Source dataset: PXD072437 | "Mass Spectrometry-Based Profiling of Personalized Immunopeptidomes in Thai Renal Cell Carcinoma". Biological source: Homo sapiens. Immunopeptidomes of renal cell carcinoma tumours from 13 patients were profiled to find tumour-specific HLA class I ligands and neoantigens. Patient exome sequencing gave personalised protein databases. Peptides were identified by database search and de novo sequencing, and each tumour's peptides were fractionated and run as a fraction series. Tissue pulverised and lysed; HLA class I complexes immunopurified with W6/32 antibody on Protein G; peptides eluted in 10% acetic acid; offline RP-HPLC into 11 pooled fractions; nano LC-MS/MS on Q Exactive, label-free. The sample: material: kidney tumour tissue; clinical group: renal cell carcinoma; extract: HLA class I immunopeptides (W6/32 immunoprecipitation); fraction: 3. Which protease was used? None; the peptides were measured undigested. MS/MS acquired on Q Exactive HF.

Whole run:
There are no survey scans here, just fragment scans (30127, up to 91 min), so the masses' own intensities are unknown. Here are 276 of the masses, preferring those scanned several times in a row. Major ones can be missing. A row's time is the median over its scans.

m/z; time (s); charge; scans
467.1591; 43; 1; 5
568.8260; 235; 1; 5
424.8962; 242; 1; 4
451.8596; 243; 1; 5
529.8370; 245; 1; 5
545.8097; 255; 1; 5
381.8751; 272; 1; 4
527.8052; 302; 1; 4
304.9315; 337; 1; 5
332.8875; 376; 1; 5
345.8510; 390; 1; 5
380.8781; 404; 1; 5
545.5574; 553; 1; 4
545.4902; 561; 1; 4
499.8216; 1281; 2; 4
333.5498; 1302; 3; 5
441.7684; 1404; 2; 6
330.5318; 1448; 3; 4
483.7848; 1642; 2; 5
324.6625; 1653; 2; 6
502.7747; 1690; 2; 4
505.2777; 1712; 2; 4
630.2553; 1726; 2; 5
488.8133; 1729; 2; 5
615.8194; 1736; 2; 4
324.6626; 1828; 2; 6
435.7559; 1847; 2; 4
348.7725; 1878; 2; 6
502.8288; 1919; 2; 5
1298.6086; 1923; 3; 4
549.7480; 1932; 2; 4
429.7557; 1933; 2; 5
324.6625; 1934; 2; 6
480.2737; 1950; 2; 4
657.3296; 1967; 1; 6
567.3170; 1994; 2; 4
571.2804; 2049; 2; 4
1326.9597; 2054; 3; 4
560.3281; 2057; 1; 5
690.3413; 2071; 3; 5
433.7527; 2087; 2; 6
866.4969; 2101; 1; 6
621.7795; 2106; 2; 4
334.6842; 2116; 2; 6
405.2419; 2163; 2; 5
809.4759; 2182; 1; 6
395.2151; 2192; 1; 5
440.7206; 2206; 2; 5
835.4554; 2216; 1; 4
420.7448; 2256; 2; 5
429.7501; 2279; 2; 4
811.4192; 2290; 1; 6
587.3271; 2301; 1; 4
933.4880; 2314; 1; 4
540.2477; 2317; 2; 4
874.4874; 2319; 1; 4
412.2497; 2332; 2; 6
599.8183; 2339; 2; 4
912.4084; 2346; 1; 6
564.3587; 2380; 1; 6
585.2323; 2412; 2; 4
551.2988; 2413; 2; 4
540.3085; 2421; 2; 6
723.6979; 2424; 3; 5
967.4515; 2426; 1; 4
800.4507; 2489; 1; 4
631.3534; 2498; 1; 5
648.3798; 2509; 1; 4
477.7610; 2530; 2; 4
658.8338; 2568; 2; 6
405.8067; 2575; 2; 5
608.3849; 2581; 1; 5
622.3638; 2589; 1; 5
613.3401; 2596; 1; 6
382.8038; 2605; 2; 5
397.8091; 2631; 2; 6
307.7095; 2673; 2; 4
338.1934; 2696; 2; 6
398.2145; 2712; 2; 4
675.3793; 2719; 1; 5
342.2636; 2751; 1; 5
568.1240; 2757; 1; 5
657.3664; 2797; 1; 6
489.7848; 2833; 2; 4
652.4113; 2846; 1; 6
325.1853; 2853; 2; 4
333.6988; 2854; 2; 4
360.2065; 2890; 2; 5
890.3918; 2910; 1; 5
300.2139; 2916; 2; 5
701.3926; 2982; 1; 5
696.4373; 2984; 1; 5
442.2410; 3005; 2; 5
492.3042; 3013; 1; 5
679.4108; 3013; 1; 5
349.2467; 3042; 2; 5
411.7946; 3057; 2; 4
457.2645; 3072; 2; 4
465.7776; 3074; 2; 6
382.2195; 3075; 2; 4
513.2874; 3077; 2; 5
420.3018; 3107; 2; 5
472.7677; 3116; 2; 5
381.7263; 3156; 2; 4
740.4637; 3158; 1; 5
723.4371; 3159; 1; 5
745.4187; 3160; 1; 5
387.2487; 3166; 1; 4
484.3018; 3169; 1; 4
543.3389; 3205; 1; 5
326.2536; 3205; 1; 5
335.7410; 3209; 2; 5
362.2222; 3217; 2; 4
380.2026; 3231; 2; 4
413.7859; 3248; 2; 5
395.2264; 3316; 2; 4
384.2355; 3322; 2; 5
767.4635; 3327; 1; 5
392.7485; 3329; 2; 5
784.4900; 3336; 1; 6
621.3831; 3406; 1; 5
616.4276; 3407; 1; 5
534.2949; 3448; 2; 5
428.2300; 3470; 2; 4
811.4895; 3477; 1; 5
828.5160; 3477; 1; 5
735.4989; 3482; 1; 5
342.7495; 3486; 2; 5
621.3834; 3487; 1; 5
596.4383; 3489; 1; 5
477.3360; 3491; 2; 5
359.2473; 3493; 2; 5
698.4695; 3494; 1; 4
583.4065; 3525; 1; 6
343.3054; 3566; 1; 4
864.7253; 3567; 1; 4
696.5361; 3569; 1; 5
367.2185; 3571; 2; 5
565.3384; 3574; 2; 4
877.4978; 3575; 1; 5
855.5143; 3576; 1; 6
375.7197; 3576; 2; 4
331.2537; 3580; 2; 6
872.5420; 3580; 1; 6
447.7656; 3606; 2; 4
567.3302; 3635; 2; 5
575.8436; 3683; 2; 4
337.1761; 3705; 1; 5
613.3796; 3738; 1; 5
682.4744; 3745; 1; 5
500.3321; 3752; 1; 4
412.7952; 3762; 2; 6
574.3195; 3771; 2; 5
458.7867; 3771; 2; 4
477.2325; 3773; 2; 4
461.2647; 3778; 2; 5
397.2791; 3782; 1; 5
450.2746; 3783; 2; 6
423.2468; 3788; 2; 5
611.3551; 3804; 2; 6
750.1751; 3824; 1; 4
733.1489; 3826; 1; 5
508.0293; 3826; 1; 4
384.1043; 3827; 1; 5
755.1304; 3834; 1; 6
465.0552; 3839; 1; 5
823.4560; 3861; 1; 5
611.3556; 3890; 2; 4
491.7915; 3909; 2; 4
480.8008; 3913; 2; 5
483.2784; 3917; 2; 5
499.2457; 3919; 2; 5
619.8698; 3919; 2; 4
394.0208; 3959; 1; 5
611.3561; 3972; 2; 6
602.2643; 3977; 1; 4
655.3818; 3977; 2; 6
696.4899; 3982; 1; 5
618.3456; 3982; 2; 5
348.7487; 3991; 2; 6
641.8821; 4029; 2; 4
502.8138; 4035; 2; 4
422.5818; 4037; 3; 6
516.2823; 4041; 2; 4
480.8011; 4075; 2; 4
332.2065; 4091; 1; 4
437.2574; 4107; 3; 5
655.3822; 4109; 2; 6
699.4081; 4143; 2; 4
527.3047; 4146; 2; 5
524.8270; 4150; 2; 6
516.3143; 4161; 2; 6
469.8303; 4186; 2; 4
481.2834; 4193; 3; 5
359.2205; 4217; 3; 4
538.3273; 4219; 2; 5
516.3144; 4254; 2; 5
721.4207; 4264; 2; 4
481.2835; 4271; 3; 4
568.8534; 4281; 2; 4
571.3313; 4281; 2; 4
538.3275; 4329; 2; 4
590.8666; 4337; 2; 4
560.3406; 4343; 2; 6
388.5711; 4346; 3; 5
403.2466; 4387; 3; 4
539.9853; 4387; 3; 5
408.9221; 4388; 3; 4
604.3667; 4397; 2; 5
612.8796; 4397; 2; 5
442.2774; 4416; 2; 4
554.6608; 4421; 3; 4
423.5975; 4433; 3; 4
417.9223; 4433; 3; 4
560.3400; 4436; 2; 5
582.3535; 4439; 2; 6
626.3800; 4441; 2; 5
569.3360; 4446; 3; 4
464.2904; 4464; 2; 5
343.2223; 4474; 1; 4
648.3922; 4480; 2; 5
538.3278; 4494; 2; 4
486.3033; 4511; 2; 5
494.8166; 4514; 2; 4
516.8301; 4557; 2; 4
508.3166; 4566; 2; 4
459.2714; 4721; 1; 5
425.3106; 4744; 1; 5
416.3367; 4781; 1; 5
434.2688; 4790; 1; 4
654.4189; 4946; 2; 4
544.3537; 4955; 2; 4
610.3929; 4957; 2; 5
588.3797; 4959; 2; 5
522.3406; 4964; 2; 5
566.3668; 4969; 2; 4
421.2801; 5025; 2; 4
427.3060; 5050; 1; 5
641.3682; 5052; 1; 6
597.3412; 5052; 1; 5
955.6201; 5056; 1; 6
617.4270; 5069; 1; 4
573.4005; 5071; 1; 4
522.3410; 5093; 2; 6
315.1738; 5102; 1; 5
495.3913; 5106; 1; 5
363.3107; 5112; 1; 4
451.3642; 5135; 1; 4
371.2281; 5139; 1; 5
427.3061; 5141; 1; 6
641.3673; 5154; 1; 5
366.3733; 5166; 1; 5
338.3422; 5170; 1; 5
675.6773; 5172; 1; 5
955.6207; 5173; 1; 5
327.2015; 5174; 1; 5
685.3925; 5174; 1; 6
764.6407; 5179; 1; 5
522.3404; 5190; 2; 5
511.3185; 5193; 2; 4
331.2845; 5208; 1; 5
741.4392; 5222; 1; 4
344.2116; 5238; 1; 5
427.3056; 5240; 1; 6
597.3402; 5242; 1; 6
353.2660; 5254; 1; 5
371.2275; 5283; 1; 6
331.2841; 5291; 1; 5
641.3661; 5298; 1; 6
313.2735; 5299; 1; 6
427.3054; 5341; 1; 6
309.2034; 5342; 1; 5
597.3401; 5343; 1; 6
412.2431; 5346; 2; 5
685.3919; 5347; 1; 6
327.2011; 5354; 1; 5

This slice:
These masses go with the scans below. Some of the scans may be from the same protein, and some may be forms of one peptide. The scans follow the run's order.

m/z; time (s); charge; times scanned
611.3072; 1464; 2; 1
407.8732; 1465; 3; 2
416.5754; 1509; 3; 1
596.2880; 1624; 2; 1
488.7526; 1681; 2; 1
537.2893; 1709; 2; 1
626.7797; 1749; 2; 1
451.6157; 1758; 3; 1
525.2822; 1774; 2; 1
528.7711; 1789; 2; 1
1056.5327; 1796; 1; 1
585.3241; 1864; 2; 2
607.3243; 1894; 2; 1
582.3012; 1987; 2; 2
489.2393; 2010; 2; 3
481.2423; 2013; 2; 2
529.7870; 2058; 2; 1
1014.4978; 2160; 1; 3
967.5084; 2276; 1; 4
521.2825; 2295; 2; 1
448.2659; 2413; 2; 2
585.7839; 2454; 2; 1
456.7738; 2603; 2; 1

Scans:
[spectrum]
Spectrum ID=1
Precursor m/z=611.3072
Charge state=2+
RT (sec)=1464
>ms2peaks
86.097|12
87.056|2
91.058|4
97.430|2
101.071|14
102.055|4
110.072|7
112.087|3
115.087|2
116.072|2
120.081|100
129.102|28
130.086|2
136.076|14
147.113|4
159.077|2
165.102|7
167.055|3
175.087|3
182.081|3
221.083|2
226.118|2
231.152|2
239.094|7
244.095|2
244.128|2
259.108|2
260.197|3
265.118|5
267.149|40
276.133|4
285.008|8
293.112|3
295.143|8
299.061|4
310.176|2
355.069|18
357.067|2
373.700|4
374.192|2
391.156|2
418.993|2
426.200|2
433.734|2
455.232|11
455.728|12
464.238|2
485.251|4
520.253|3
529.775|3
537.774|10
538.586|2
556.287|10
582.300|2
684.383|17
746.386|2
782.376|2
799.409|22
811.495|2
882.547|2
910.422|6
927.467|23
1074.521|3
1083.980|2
Peptide matches:
* FFQDKARFY (99%)
Peak assignments: imm. F 120.081; a2 267.149; y7 927.467; y6 799.409; y5 684.383; imm. Y 136.076; imm. Q 101.071; y7-NH3(2+) 455.728; y7-H2O(2+) 455.232; y8(2+) 537.774; y4 556.287; b2 295.143; FQ internal 276.133; y3 485.251; y1 182.081; imm. R-NH3 112.087; y7(2+) 464.238; DK internal 244.128; QD internal 244.095; y6-NH3 782.376

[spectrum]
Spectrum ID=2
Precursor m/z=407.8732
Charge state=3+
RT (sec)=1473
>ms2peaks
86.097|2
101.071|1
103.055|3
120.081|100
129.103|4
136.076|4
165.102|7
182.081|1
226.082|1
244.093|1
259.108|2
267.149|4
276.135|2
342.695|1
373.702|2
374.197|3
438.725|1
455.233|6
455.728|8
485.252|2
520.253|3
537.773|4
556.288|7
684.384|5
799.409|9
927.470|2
Same neutral mass as scan 1, in a different charge state and at about the same time. Recurring here: scan 1's y1, y3, y4, y5, y6, y7 and y8(2+).
Peptide matches:
* FFQDKARFY (99%)
Peak assignments: imm. F 120.081; y6 799.409; y7-NH3(2+) 455.728; y4 556.288; y7-H2O(2+) 455.233; y5 684.384; imm. Y 136.076; y8(2+) 537.773; a2 267.149; FQ internal 276.135; y3 485.252; y7 927.470; y1 182.081; y5(2+) 342.695; imm. Q 101.071; b7-NH3(2+) 438.725; QD internal 244.093

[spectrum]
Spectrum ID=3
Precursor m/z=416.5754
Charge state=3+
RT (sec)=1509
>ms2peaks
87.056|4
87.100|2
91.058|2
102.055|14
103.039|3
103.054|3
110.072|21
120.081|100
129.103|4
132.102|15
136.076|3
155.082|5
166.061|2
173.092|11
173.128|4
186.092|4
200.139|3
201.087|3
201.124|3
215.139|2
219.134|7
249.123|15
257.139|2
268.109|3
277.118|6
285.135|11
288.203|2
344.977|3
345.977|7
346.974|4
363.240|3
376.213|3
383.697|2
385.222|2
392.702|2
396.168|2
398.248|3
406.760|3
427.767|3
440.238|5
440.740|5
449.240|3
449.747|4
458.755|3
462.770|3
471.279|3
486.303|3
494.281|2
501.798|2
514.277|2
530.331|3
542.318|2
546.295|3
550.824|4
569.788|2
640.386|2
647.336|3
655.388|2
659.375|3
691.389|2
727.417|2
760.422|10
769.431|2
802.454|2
Peptide matches:
* FEIRQKNLSL (99%)
Peak assignments: imm. F 120.081; a2 249.123; y1 132.102; imm. E 102.055; y2 219.134; b2 277.118; b7-H2O(2+) 449.747; imm. N 87.056; y9(2+) 550.824; y2-H2O 201.124; y8(2+) 486.303; IRQ internal 398.248; b7(2+) 458.755; b4 546.295; y9-NH3(2+) 542.318; b6 802.454

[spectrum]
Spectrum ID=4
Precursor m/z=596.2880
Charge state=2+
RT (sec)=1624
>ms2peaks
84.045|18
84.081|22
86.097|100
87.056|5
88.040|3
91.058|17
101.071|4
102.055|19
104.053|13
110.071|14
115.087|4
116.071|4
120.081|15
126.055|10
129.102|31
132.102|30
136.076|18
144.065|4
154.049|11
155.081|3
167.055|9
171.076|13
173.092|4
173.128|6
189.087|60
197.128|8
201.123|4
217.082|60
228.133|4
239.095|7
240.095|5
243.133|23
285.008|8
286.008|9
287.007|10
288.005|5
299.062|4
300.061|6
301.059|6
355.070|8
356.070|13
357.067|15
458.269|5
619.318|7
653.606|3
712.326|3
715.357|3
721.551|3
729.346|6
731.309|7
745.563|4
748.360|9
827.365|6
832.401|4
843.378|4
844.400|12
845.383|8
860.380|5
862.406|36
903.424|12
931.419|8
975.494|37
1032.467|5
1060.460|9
Peptide matches:
* SELNERMAEL (99%)
Peak assignments: imm. L/I 86.097; b2 217.082; a2 189.087; y8 975.494; y7 862.406; y1 132.102; y2-H2O 243.133; imm. E 102.055; imm. E-H2O 84.045; imm. M 104.053; a8 903.424; y7-H2O 844.400; b9 1060.460; y6 748.360; b8 931.419; y7-NH3 845.383; y5 619.318; b6 729.346; imm. N 87.056; b7 860.380; a9 1032.467; b7-NH3 843.378; LN internal 228.133; b6-NH3 712.326

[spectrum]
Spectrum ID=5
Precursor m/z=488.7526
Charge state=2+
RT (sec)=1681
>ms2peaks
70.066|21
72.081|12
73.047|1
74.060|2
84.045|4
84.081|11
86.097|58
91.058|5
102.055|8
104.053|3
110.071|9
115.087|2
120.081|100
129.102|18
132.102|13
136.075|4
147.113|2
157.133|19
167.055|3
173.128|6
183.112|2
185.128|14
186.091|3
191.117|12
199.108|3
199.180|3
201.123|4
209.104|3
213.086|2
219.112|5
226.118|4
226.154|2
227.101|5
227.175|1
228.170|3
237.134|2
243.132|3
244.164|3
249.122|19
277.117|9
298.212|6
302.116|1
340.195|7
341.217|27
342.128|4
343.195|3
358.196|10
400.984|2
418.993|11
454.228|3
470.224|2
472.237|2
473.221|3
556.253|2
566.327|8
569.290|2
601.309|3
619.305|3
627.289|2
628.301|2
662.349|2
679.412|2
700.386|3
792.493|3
Peptide matches:
* FEVKDPEL (98%)
Peak assignments: imm. F 120.081; imm. L/I 86.097; imm. P 70.066; a2 249.122; y1 132.102; imm. V 72.081; imm. K-NH3 84.081; y3 358.196; b2 277.117; imm. E 102.055; PE internal 227.101; imm. E-H2O 84.045; DPE internal 342.128; b5 619.305; VK internal 228.170; y4 473.221; y6 700.386; y2-H2O 243.132; y5 601.309; VKD internal 343.195; PE-CO internal 199.108; DP internal 213.086; EVKD internal 472.237; KDPE internal 470.224

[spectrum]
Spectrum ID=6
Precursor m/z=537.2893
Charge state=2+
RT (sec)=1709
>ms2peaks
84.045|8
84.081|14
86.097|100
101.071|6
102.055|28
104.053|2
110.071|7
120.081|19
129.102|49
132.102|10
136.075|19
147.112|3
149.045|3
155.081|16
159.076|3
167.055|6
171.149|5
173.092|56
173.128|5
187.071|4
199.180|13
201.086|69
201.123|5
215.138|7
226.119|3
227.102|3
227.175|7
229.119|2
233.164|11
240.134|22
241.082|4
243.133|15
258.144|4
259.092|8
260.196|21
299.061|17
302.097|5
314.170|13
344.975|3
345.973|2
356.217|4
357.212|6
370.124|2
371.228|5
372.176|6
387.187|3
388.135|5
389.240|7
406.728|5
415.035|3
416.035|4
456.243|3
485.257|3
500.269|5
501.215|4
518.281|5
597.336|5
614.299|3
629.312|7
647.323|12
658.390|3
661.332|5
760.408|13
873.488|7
Peptide matches:
* AELLEEEKL (99%)
Peak assignments: imm. L/I 86.097; b2 201.086; a2 173.092; imm. E 102.055; EK-H2O internal 240.134; y2 260.196; EL internal 243.133; imm. K-NH3 84.081; y6 760.408; b3 314.170; LL-CO internal 199.180; y5 647.323; y1 132.102; EE internal 259.092; imm. E-H2O 84.045; y7 873.488; LL internal 227.175; y3 389.240; EL-CO internal 215.138; y5-H2O 629.312; LEE internal 372.176; y4 518.281; y3-H2O 371.228; EEE internal 388.135; y4-H2O 500.269; LEEE internal 501.215; ELL internal 356.217; EK internal 258.144; EE-H2O internal 241.082; ELLE internal 485.257; EEK internal 387.187; EEE-H2O internal 370.124

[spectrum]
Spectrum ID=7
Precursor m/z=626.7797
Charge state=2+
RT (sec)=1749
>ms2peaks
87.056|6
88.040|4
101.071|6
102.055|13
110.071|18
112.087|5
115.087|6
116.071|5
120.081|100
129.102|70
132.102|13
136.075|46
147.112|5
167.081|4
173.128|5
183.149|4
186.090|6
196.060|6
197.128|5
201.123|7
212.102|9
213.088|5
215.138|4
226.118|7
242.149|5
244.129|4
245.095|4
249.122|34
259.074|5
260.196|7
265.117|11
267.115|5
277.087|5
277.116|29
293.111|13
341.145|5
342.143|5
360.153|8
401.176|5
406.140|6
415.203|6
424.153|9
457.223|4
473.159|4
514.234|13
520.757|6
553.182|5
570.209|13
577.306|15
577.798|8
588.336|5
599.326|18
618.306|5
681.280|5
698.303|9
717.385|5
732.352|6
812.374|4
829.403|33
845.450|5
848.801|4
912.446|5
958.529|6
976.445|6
Peptide matches:
* FEM[+15.9949]PNENDKL (99%)
Peak assignments: imm. F 120.081; a2 249.122; y7 829.403; b2 277.116; imm. E 102.055; y1 132.102; b3 424.153; b3-CH4SO 360.153; y2 260.196; imm. N 87.056; y6 732.352; y8 976.445; b3-H2O 406.140; y7(2+) 415.203; PNE internal 341.145; y5 618.306; y8-CH4SO 912.446; y7-NH3 812.374; imm. D 88.040; NEND internal 473.159

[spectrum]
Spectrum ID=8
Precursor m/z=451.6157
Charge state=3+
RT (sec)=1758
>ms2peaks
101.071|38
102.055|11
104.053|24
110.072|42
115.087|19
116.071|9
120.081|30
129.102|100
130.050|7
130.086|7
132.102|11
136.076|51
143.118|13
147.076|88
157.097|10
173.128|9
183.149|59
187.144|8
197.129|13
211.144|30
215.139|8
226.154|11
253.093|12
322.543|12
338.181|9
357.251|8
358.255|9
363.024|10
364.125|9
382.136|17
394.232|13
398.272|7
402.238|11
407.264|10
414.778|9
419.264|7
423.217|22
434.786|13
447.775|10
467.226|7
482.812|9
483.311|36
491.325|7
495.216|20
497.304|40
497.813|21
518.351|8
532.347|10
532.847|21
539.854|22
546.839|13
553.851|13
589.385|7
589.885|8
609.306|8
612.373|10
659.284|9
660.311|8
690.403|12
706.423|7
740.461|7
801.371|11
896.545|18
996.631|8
Peptide matches: no peptide assigned

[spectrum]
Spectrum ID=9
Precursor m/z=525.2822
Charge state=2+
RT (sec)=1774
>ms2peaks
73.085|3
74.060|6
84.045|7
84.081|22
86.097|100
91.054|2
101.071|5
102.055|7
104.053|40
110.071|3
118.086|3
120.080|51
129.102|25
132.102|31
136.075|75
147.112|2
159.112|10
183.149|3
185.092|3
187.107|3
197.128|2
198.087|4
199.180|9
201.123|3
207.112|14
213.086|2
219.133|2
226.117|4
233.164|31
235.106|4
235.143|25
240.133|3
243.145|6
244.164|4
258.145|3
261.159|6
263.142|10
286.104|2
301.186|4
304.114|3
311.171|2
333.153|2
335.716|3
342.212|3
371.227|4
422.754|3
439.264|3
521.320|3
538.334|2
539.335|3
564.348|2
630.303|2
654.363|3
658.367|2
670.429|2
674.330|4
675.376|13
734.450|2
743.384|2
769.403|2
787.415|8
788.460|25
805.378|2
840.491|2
Peptide matches:
* KEIISSEML (98%)
Peak assignments: imm. L/I 86.097; imm. M 104.053; y1 132.102; imm. K-NH3 84.081; y2 263.142; b7 787.415; imm. E-H2O 84.045; imm. E 102.055; b3 371.227; b2 258.145; SSE internal 304.114; b2-H2O 240.133; SSE-H2O internal 286.104; b6 658.367; b7-H2O 769.403

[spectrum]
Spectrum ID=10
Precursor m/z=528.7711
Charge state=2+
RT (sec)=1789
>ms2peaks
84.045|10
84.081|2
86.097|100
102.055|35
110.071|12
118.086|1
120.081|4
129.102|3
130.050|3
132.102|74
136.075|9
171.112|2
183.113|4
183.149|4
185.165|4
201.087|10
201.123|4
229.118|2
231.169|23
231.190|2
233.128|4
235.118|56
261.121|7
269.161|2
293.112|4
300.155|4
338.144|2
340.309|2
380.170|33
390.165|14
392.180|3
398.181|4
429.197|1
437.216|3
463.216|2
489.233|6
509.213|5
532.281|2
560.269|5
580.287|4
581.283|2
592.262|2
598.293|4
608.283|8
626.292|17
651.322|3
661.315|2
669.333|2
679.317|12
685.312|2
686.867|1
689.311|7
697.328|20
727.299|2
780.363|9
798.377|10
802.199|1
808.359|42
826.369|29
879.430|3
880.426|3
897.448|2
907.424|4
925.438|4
Peptide matches:
* HPYEVAEVI (99%)
Peak assignments: imm. L/I 86.097; y1 132.102; b2 235.118; b7-H2O 808.359; imm. E 102.055; b3-H2O 380.170; b7 826.369; y2 231.169; b6 697.328; b5 626.292; PYE internal 390.165; imm. H 110.071; b6-H2O 679.317; AE internal 201.087; a7 798.377; imm. E-H2O 84.045; imm. Y 136.075; b5-H2O 608.283; PYEVAE internal 689.311; PY internal 261.121; PYEV internal 489.233; b4-H2O 509.213; PYEVA internal 560.269; b8 925.438; PY-CO internal 233.128; EVA internal 300.155; b8-H2O 907.424; EV-CO internal 201.123; YE internal 293.112; b3 398.181; a5 598.293; YEV internal 392.180; a6 669.333; VA internal 171.112; a8 897.448; EV internal 229.118; YEVA internal 463.216; EVAE internal 429.197

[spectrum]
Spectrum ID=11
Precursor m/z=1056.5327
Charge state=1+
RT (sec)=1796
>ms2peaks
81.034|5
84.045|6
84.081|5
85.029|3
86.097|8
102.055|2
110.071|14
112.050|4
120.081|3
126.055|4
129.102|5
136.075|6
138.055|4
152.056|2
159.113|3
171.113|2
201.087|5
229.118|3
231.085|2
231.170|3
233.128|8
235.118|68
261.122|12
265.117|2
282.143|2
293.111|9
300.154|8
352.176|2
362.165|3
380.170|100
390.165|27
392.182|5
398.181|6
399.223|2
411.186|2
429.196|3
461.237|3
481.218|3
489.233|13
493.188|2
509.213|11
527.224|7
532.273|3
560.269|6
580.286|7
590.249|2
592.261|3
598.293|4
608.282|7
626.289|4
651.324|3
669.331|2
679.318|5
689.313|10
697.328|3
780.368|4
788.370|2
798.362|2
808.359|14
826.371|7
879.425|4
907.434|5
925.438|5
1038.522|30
Same neutral mass as scan 10, at another charge and at about the same time. The peaks in common include scan 10's b2, b3, b5, b6, b7, b8 and y2.
Peptide matches:
* HPYEVAEVI (99%)
Peak assignments: b2 235.118; parent-H2O 1038.522; PYE internal 390.165; b7-H2O 808.359; imm. H 110.071; PYEV internal 489.233; b4-H2O 509.213; PYEVAE internal 689.313; imm. L/I 86.097; EVA internal 300.154; b4 527.224; b5-H2O 608.282; b7 826.371; imm. E-H2O 84.045; PYEVA internal 560.269; imm. Y 136.075; b3 398.181; b8-H2O 907.434; b8 925.438; b6-H2O 679.318; YEV internal 392.182; a5 598.293; b5 626.289; b6 697.328; EVAE internal 429.196; y2 231.170; imm. E 102.055; VAEV internal 399.223; EVA-H2O internal 282.143; a6 669.331

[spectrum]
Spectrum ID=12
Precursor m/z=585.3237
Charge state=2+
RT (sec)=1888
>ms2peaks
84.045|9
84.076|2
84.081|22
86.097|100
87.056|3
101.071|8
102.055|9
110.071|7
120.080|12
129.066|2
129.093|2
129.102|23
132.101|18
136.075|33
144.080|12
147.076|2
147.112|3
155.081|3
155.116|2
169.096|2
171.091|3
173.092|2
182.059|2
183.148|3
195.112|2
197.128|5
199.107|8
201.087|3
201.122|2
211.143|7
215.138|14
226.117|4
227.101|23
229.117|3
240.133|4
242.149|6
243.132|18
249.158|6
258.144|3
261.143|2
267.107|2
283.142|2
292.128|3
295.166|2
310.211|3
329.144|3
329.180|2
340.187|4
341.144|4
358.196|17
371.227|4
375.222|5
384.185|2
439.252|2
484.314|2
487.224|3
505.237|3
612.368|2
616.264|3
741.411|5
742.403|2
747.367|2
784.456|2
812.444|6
Peptide matches:
* KEILQEAPEL (99%)
Peak assignments: imm. L/I 86.097; imm. K-NH3 84.081; y1 132.101; y2-H2O 243.132; y3 358.196; imm. E 102.055; imm. E-H2O 84.045; imm. Q 101.071; b7 812.444; b6 741.411; y3-H2O 340.187; b2-H2O 240.133; b3 371.227; b2 258.144; QEA internal 329.144; y2 261.143; a7 784.456; b4 484.314; b5 612.368

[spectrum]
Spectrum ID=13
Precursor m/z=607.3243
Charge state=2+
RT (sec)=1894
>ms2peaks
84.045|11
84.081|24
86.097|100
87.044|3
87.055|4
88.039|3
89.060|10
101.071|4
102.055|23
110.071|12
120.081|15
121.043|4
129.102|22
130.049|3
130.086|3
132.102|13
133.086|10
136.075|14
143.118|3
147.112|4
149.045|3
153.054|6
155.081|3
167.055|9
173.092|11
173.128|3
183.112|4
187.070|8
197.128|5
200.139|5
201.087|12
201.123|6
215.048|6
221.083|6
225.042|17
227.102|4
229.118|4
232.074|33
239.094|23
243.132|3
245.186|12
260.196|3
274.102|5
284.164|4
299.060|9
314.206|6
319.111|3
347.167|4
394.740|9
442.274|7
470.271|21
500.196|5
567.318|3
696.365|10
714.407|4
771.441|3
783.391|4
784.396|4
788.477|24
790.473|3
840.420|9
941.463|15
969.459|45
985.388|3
Peptide matches:
* REALPESGELL (99%)
Peak assignments: imm. L/I 86.097; b9 969.459; imm. E 102.055; b4 470.271; a9 941.463; y1 132.102; y2 245.186; imm. E-H2O 84.045; b6 696.365; b8 840.420; a4 442.274; PESGE internal 500.196; ESG internal 274.102; b7 783.391; b5(2+) 284.164; b5 567.318

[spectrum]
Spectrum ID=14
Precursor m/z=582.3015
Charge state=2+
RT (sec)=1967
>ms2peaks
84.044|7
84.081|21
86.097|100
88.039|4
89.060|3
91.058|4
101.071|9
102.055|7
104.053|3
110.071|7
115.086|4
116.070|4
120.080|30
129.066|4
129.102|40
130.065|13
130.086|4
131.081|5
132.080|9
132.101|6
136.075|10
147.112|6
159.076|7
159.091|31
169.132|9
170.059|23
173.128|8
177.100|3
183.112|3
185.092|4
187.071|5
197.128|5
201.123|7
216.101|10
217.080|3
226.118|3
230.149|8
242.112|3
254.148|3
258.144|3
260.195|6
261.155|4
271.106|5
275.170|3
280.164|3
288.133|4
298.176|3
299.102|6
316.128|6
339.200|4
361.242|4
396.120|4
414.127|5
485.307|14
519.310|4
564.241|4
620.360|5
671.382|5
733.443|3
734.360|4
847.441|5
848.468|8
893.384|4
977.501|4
Peptide matches:
* WEDITGTTKL (99%)
Peak assignments: imm. L/I 86.097; imm. W 159.091; imm. K-NH3 84.081; y8 848.468; imm. E-H2O 84.044; imm. E 102.055; b2 316.128; y1 132.101; y2 260.195; y6 620.360; y9 977.501; a2 288.133; y3 361.242; imm. D 88.039; y5 519.310; y7 733.443

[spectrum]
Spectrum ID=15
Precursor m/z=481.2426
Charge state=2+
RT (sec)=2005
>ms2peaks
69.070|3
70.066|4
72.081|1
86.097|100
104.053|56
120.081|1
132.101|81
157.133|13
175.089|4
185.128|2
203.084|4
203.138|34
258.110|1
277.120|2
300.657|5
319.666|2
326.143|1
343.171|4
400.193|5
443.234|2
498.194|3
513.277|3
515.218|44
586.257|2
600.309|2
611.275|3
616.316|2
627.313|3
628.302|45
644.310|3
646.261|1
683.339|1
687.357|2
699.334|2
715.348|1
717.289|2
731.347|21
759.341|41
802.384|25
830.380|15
Peptide matches:
* DARGDIMAI (99%)
Peak assignments: imm. L/I 86.097; y1 132.101; imm. M 104.053; b6 628.302; b5 515.218; b7 759.341; y2 203.138; a8 802.384; a7 731.347; b8 830.380; b4 400.193; MA internal 203.084; MA-CO internal 175.089; b3 343.171; b6-NH3 611.275; b5-NH3 498.194; y2-H2O 185.128; a6 600.309; b5(2+) 258.110; b3-NH3 326.143

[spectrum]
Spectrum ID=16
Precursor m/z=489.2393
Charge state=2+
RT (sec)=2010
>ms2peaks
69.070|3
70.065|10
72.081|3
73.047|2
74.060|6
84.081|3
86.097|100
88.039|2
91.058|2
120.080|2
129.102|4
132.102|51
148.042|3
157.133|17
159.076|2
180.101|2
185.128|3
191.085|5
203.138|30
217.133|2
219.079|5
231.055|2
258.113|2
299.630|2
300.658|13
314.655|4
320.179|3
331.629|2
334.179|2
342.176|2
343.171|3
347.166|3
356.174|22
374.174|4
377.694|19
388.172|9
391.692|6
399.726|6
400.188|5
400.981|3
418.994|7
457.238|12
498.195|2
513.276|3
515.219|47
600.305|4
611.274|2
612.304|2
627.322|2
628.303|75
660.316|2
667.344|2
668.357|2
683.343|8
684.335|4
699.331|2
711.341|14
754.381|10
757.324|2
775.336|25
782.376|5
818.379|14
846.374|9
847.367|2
Relative to scan 15, the neutral mass is about 15.99 Da heavier. Shared peaks include that scan's b3, b4, b5, b5(2+), b6, y1 and y2. Shifted by that mass: scan 15's b7 to 775.336, b8 to 846.374.
Peptide matches:
* DARGDIM[+15.9949]AI (99%)
Peak assignments: imm. L/I 86.097; b6 628.303; y1 132.102; b5 515.219; y2 203.138; b7 775.336; b7-CH4SO 711.341; a8 818.379; parent-CH4SO(2+) 457.238; b8 846.374; b7(2+) 388.172; b8-CH4SO 782.376; b4 400.188; M[+15.9949]A-CO internal 191.085; M[+15.9949]A internal 219.079; b6(2+) 314.655; a6 600.305; y2-H2O 185.128; b3 343.171; a2 159.076; b5(2+) 258.113; a1 88.039; b6-NH3 611.274; b5-NH3 498.195; b7-H2O 757.324

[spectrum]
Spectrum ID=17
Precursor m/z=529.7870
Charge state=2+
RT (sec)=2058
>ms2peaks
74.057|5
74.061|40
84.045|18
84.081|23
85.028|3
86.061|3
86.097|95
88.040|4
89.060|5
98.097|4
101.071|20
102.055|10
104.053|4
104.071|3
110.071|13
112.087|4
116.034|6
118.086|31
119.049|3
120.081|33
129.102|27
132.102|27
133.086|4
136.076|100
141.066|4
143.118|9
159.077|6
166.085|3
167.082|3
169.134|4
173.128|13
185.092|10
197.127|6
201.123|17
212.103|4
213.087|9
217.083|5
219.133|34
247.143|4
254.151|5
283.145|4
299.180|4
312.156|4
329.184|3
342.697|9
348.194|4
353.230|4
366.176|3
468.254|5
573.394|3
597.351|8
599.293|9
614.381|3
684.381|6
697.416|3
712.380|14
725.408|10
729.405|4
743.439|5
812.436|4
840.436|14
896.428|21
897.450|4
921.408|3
Peptide matches:
* DPVRMLQTV (99%)
Peak assignments: imm. L/I 86.097; imm. T 74.061; y2 219.133; y1 118.086; imm. Q 101.071; imm. Q-NH3 84.045; y2-H2O 201.123; b6 712.380; b7 840.436; PVRMLQ internal 725.408; a2 185.092; b5 599.293; b2 213.087; PVRML internal 597.351; a6 684.381; b4 468.254; b3 312.156; imm. M 104.053; a1 88.040; PVR internal 353.230; imm. R-NH3 112.087; y6-H2O 729.405; y3-H2O 329.184

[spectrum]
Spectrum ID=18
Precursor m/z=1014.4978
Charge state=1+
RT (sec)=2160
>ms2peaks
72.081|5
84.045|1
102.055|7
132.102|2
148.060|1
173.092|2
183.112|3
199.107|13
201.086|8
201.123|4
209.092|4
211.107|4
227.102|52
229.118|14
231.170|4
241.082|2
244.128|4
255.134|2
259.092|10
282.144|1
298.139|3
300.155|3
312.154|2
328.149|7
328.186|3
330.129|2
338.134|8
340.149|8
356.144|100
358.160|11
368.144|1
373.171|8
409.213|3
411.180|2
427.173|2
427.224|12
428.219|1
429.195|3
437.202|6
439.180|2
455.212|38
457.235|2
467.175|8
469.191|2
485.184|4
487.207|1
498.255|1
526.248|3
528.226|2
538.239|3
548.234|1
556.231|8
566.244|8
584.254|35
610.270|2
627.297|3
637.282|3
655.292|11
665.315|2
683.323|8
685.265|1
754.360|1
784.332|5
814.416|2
Peptide matches:
* EEPVEEAVI (80%)
* EEPVEAEVI (20%)
Peak assignments, assuming the first: b3 356.144; EP internal 227.102; b4 455.212; b5 584.254; VE internal 229.118; EP-CO internal 199.107; VEE internal 358.160; b2 259.092; b5-H2O 566.244; VEE-H2O internal 340.149; EA internal 201.086; a1 102.055; a3 328.149; b4-H2O 437.202; imm. V 72.081; b7 784.332; VE-H2O internal 211.107; VE-CO internal 201.123; y2 231.170; EP-H2O internal 209.092; PVEEA internal 526.248; EAV internal 300.155; VEEA internal 429.195; EEA internal 330.129; y1 132.102; EA-CO internal 173.092; imm. E-H2O 84.045; EAV-H2O internal 282.144

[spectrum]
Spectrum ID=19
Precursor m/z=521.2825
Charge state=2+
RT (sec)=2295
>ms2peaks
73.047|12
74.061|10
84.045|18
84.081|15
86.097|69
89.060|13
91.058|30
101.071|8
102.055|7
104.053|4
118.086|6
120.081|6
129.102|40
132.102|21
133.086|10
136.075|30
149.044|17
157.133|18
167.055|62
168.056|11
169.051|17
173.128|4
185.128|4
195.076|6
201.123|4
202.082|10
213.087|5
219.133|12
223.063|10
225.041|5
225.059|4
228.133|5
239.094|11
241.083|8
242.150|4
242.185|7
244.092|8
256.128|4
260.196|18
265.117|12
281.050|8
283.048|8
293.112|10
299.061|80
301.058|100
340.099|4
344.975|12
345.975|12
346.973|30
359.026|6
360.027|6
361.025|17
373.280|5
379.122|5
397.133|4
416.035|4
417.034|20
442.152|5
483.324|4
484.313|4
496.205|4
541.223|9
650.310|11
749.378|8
Peptide matches:
* [-17.0265]-QESNVQLKL (99%)
Peak assignments: imm. L/I 86.097; y1 132.102; a1 84.045; y2 260.196; imm. K-NH3 84.081; b5 541.223; b2 241.083; imm. Q 101.071; imm. E 102.055; y2-H2O 242.185; b4 442.152; y3 373.280; a2 213.087; y4-H2O 483.324; y4-NH3 484.313

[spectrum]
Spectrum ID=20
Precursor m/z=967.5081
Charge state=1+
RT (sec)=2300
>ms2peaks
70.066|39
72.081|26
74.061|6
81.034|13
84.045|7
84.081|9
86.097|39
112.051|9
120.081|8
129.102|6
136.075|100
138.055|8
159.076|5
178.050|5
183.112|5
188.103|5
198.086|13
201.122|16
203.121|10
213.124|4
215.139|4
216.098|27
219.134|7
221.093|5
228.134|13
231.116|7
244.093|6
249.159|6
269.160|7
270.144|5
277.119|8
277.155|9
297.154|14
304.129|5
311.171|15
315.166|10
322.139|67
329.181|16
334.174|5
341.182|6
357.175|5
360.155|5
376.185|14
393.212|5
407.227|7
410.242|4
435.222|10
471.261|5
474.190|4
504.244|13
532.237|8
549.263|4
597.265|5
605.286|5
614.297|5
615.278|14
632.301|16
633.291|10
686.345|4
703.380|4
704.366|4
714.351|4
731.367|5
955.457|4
Peptide matches:
* TGYLNTVTV (98%)
Peak assignments: imm. Y 136.075; b3 322.139; imm. L/I 86.097; NT internal 216.098; imm. V 72.081; y2-H2O 201.122; LNT internal 329.181; b6-H2O 632.301; LNT-H2O internal 311.171; NTV-H2O internal 297.154; NT-H2O internal 198.086; LN internal 228.134; b6-NH3 633.291; b4 435.222; NTV internal 315.166; YL internal 277.155; b5-NH3 532.237; a4 407.227; y2 219.134; a1 74.061; YL-CO internal 249.159; b7-H2O 731.367; GY internal 221.093; b2 159.076; GYL internal 334.174; NT-CO internal 188.103; b5 549.263

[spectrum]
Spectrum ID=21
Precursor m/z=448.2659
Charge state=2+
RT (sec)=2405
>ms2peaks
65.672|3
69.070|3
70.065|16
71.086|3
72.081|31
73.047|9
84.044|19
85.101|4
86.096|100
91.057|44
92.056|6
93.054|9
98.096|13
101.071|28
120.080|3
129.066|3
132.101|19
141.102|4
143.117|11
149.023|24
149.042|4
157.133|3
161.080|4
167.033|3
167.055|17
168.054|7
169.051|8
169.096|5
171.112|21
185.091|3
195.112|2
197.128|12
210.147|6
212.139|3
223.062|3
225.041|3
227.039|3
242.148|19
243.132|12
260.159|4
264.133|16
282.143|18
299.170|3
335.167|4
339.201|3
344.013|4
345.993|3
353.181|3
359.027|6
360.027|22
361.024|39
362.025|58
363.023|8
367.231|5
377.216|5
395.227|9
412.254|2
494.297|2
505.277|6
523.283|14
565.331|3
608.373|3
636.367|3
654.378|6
Peptide matches:
* VAAPPSIQI (99%)
Peak assignments: imm. L/I 86.096; imm. V 72.081; imm. Q 101.071; b2 171.112; y1 132.101; b3 242.148; imm. Q-NH3 84.044; PPS internal 282.143; imm. P 70.065; PPS-H2O internal 264.133; b6 523.283; y2-NH3 243.132; a2 143.117; PPSI internal 395.227; b6-H2O 505.277; y6 654.378; y2 260.159; a7 608.373; b7 636.367; b4 339.201; APPS internal 353.181

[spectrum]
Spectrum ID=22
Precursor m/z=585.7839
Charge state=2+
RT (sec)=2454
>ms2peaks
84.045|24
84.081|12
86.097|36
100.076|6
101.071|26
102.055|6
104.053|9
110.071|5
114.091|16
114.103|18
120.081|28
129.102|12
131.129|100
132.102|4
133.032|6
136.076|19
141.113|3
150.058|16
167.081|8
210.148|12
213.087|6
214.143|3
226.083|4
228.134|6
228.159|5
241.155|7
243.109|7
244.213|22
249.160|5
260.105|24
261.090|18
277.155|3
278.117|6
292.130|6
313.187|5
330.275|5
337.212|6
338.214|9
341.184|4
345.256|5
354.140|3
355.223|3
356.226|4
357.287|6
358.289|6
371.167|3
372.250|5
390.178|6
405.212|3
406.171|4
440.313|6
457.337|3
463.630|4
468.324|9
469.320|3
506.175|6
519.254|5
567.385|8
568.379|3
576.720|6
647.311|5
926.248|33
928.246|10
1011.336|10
Peptide matches:
* IYQNQFVQM (99%)
Peak assignments: imm. L/I 86.097; imm. F 120.081; imm. Q 101.071; y2-H2O 260.105; imm. Q-NH3 84.045; imm. Y 136.076; y2-NH3 261.090; y1 150.058; imm. M 104.053; y2 278.117; NQF internal 390.178; a2 249.160; b5 647.311; b4 519.254; YQN internal 406.171; QNQ internal 371.167; b3 405.212; b2 277.155

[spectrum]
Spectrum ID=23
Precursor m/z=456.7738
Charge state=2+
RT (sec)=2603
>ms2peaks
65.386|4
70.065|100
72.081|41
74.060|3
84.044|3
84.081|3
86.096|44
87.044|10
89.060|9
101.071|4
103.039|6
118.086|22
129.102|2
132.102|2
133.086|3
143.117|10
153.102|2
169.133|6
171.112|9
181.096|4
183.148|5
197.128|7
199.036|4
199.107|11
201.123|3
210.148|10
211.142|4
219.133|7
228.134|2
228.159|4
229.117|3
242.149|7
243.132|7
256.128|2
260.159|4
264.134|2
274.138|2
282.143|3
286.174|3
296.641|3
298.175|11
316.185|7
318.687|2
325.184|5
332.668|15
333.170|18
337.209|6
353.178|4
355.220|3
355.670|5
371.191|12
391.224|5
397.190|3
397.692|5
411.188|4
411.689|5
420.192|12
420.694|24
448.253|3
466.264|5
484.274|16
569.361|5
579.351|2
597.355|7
Peptide matches:
* LPTTALPTV (90%)
Peak assignments: imm. P 70.065; imm. L/I 86.096; imm. V 72.081; y1 118.086; b5 484.274; PTTA internal 371.191; y3-H2O 298.175; PT internal 199.107; PT-CO internal 171.112; b6 597.355; y3 316.185; y2 219.133; b5-H2O 466.264; a6 569.361; a2 183.148; PT-H2O internal 181.096; b2 211.142; imm. T 74.060; TAL internal 286.174; y2-H2O 201.123; parent-NH3(2+) 448.253; b6-H2O 579.351; TTA-H2O internal 256.128; TTA internal 274.138

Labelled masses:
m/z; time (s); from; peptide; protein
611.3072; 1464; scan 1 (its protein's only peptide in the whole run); FFQDKARFY; PARP14 (rests on one peptide)
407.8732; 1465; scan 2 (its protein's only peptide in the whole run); FFQDKARFY; PARP14 (rests on one peptide)
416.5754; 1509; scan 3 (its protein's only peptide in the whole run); FEIRQKNLSL; CRNKL1 (rests on one peptide)
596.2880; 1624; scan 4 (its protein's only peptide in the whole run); SELNERMAEL; CDC42BPB (rests on one peptide)
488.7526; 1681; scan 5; FEVKDPEL; DDX24
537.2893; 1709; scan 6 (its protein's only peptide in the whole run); AELLEEEKL; ARL3 (rests on one peptide)
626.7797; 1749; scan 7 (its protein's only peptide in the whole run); FEM[+15.9949]PNENDKL; VAPA (rests on one peptide)
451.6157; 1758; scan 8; no label; -
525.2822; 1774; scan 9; KEIISSEML; AFTPH
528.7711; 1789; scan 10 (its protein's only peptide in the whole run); HPYEVAEVI; CUTA (rests on one peptide)
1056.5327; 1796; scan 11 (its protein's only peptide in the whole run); HPYEVAEVI; CUTA (rests on one peptide)
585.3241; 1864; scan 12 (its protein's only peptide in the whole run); KEILQEAPEL; PRUNE2 (rests on one peptide)
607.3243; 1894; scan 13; REALPESGELL; AFTPH
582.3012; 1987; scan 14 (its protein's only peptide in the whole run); WEDITGTTKL; ANK1 (rests on one peptide)
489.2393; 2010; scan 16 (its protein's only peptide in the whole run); DARGDIM[+15.9949]AI; SLC23A1 (rests on one peptide)
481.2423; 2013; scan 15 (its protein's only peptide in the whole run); DARGDIMAI; SLC23A1 (rests on one peptide)
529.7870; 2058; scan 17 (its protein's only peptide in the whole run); DPVRMLQTV; IBTK (rests on one peptide)
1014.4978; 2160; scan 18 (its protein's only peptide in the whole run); EEPVEEAVI (uncertain); AMPH, if the peptide is right (rests on one peptide)
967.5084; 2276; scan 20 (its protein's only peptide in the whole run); TGYLNTVTV; RACK1 (rests on one peptide)
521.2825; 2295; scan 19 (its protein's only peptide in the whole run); [-17.0265]-QESNVQLKL; SEPTIN8 (or a close relative) (rests on one peptide)
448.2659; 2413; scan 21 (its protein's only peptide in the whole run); VAAPPSIQI; IFT43 (rests on one peptide)
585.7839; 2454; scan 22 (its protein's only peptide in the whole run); IYQNQFVQM; CD36 (rests on one peptide)
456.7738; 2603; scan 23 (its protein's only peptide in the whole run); LPTTALPTV; MLXIP (rests on one peptide)

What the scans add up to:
- Scans 9 and 13: 2 peptides of Aftiphilin (AFTPH, Q6ULP2). These scans cover residues 113-121 and 689-699 of its 936 residues.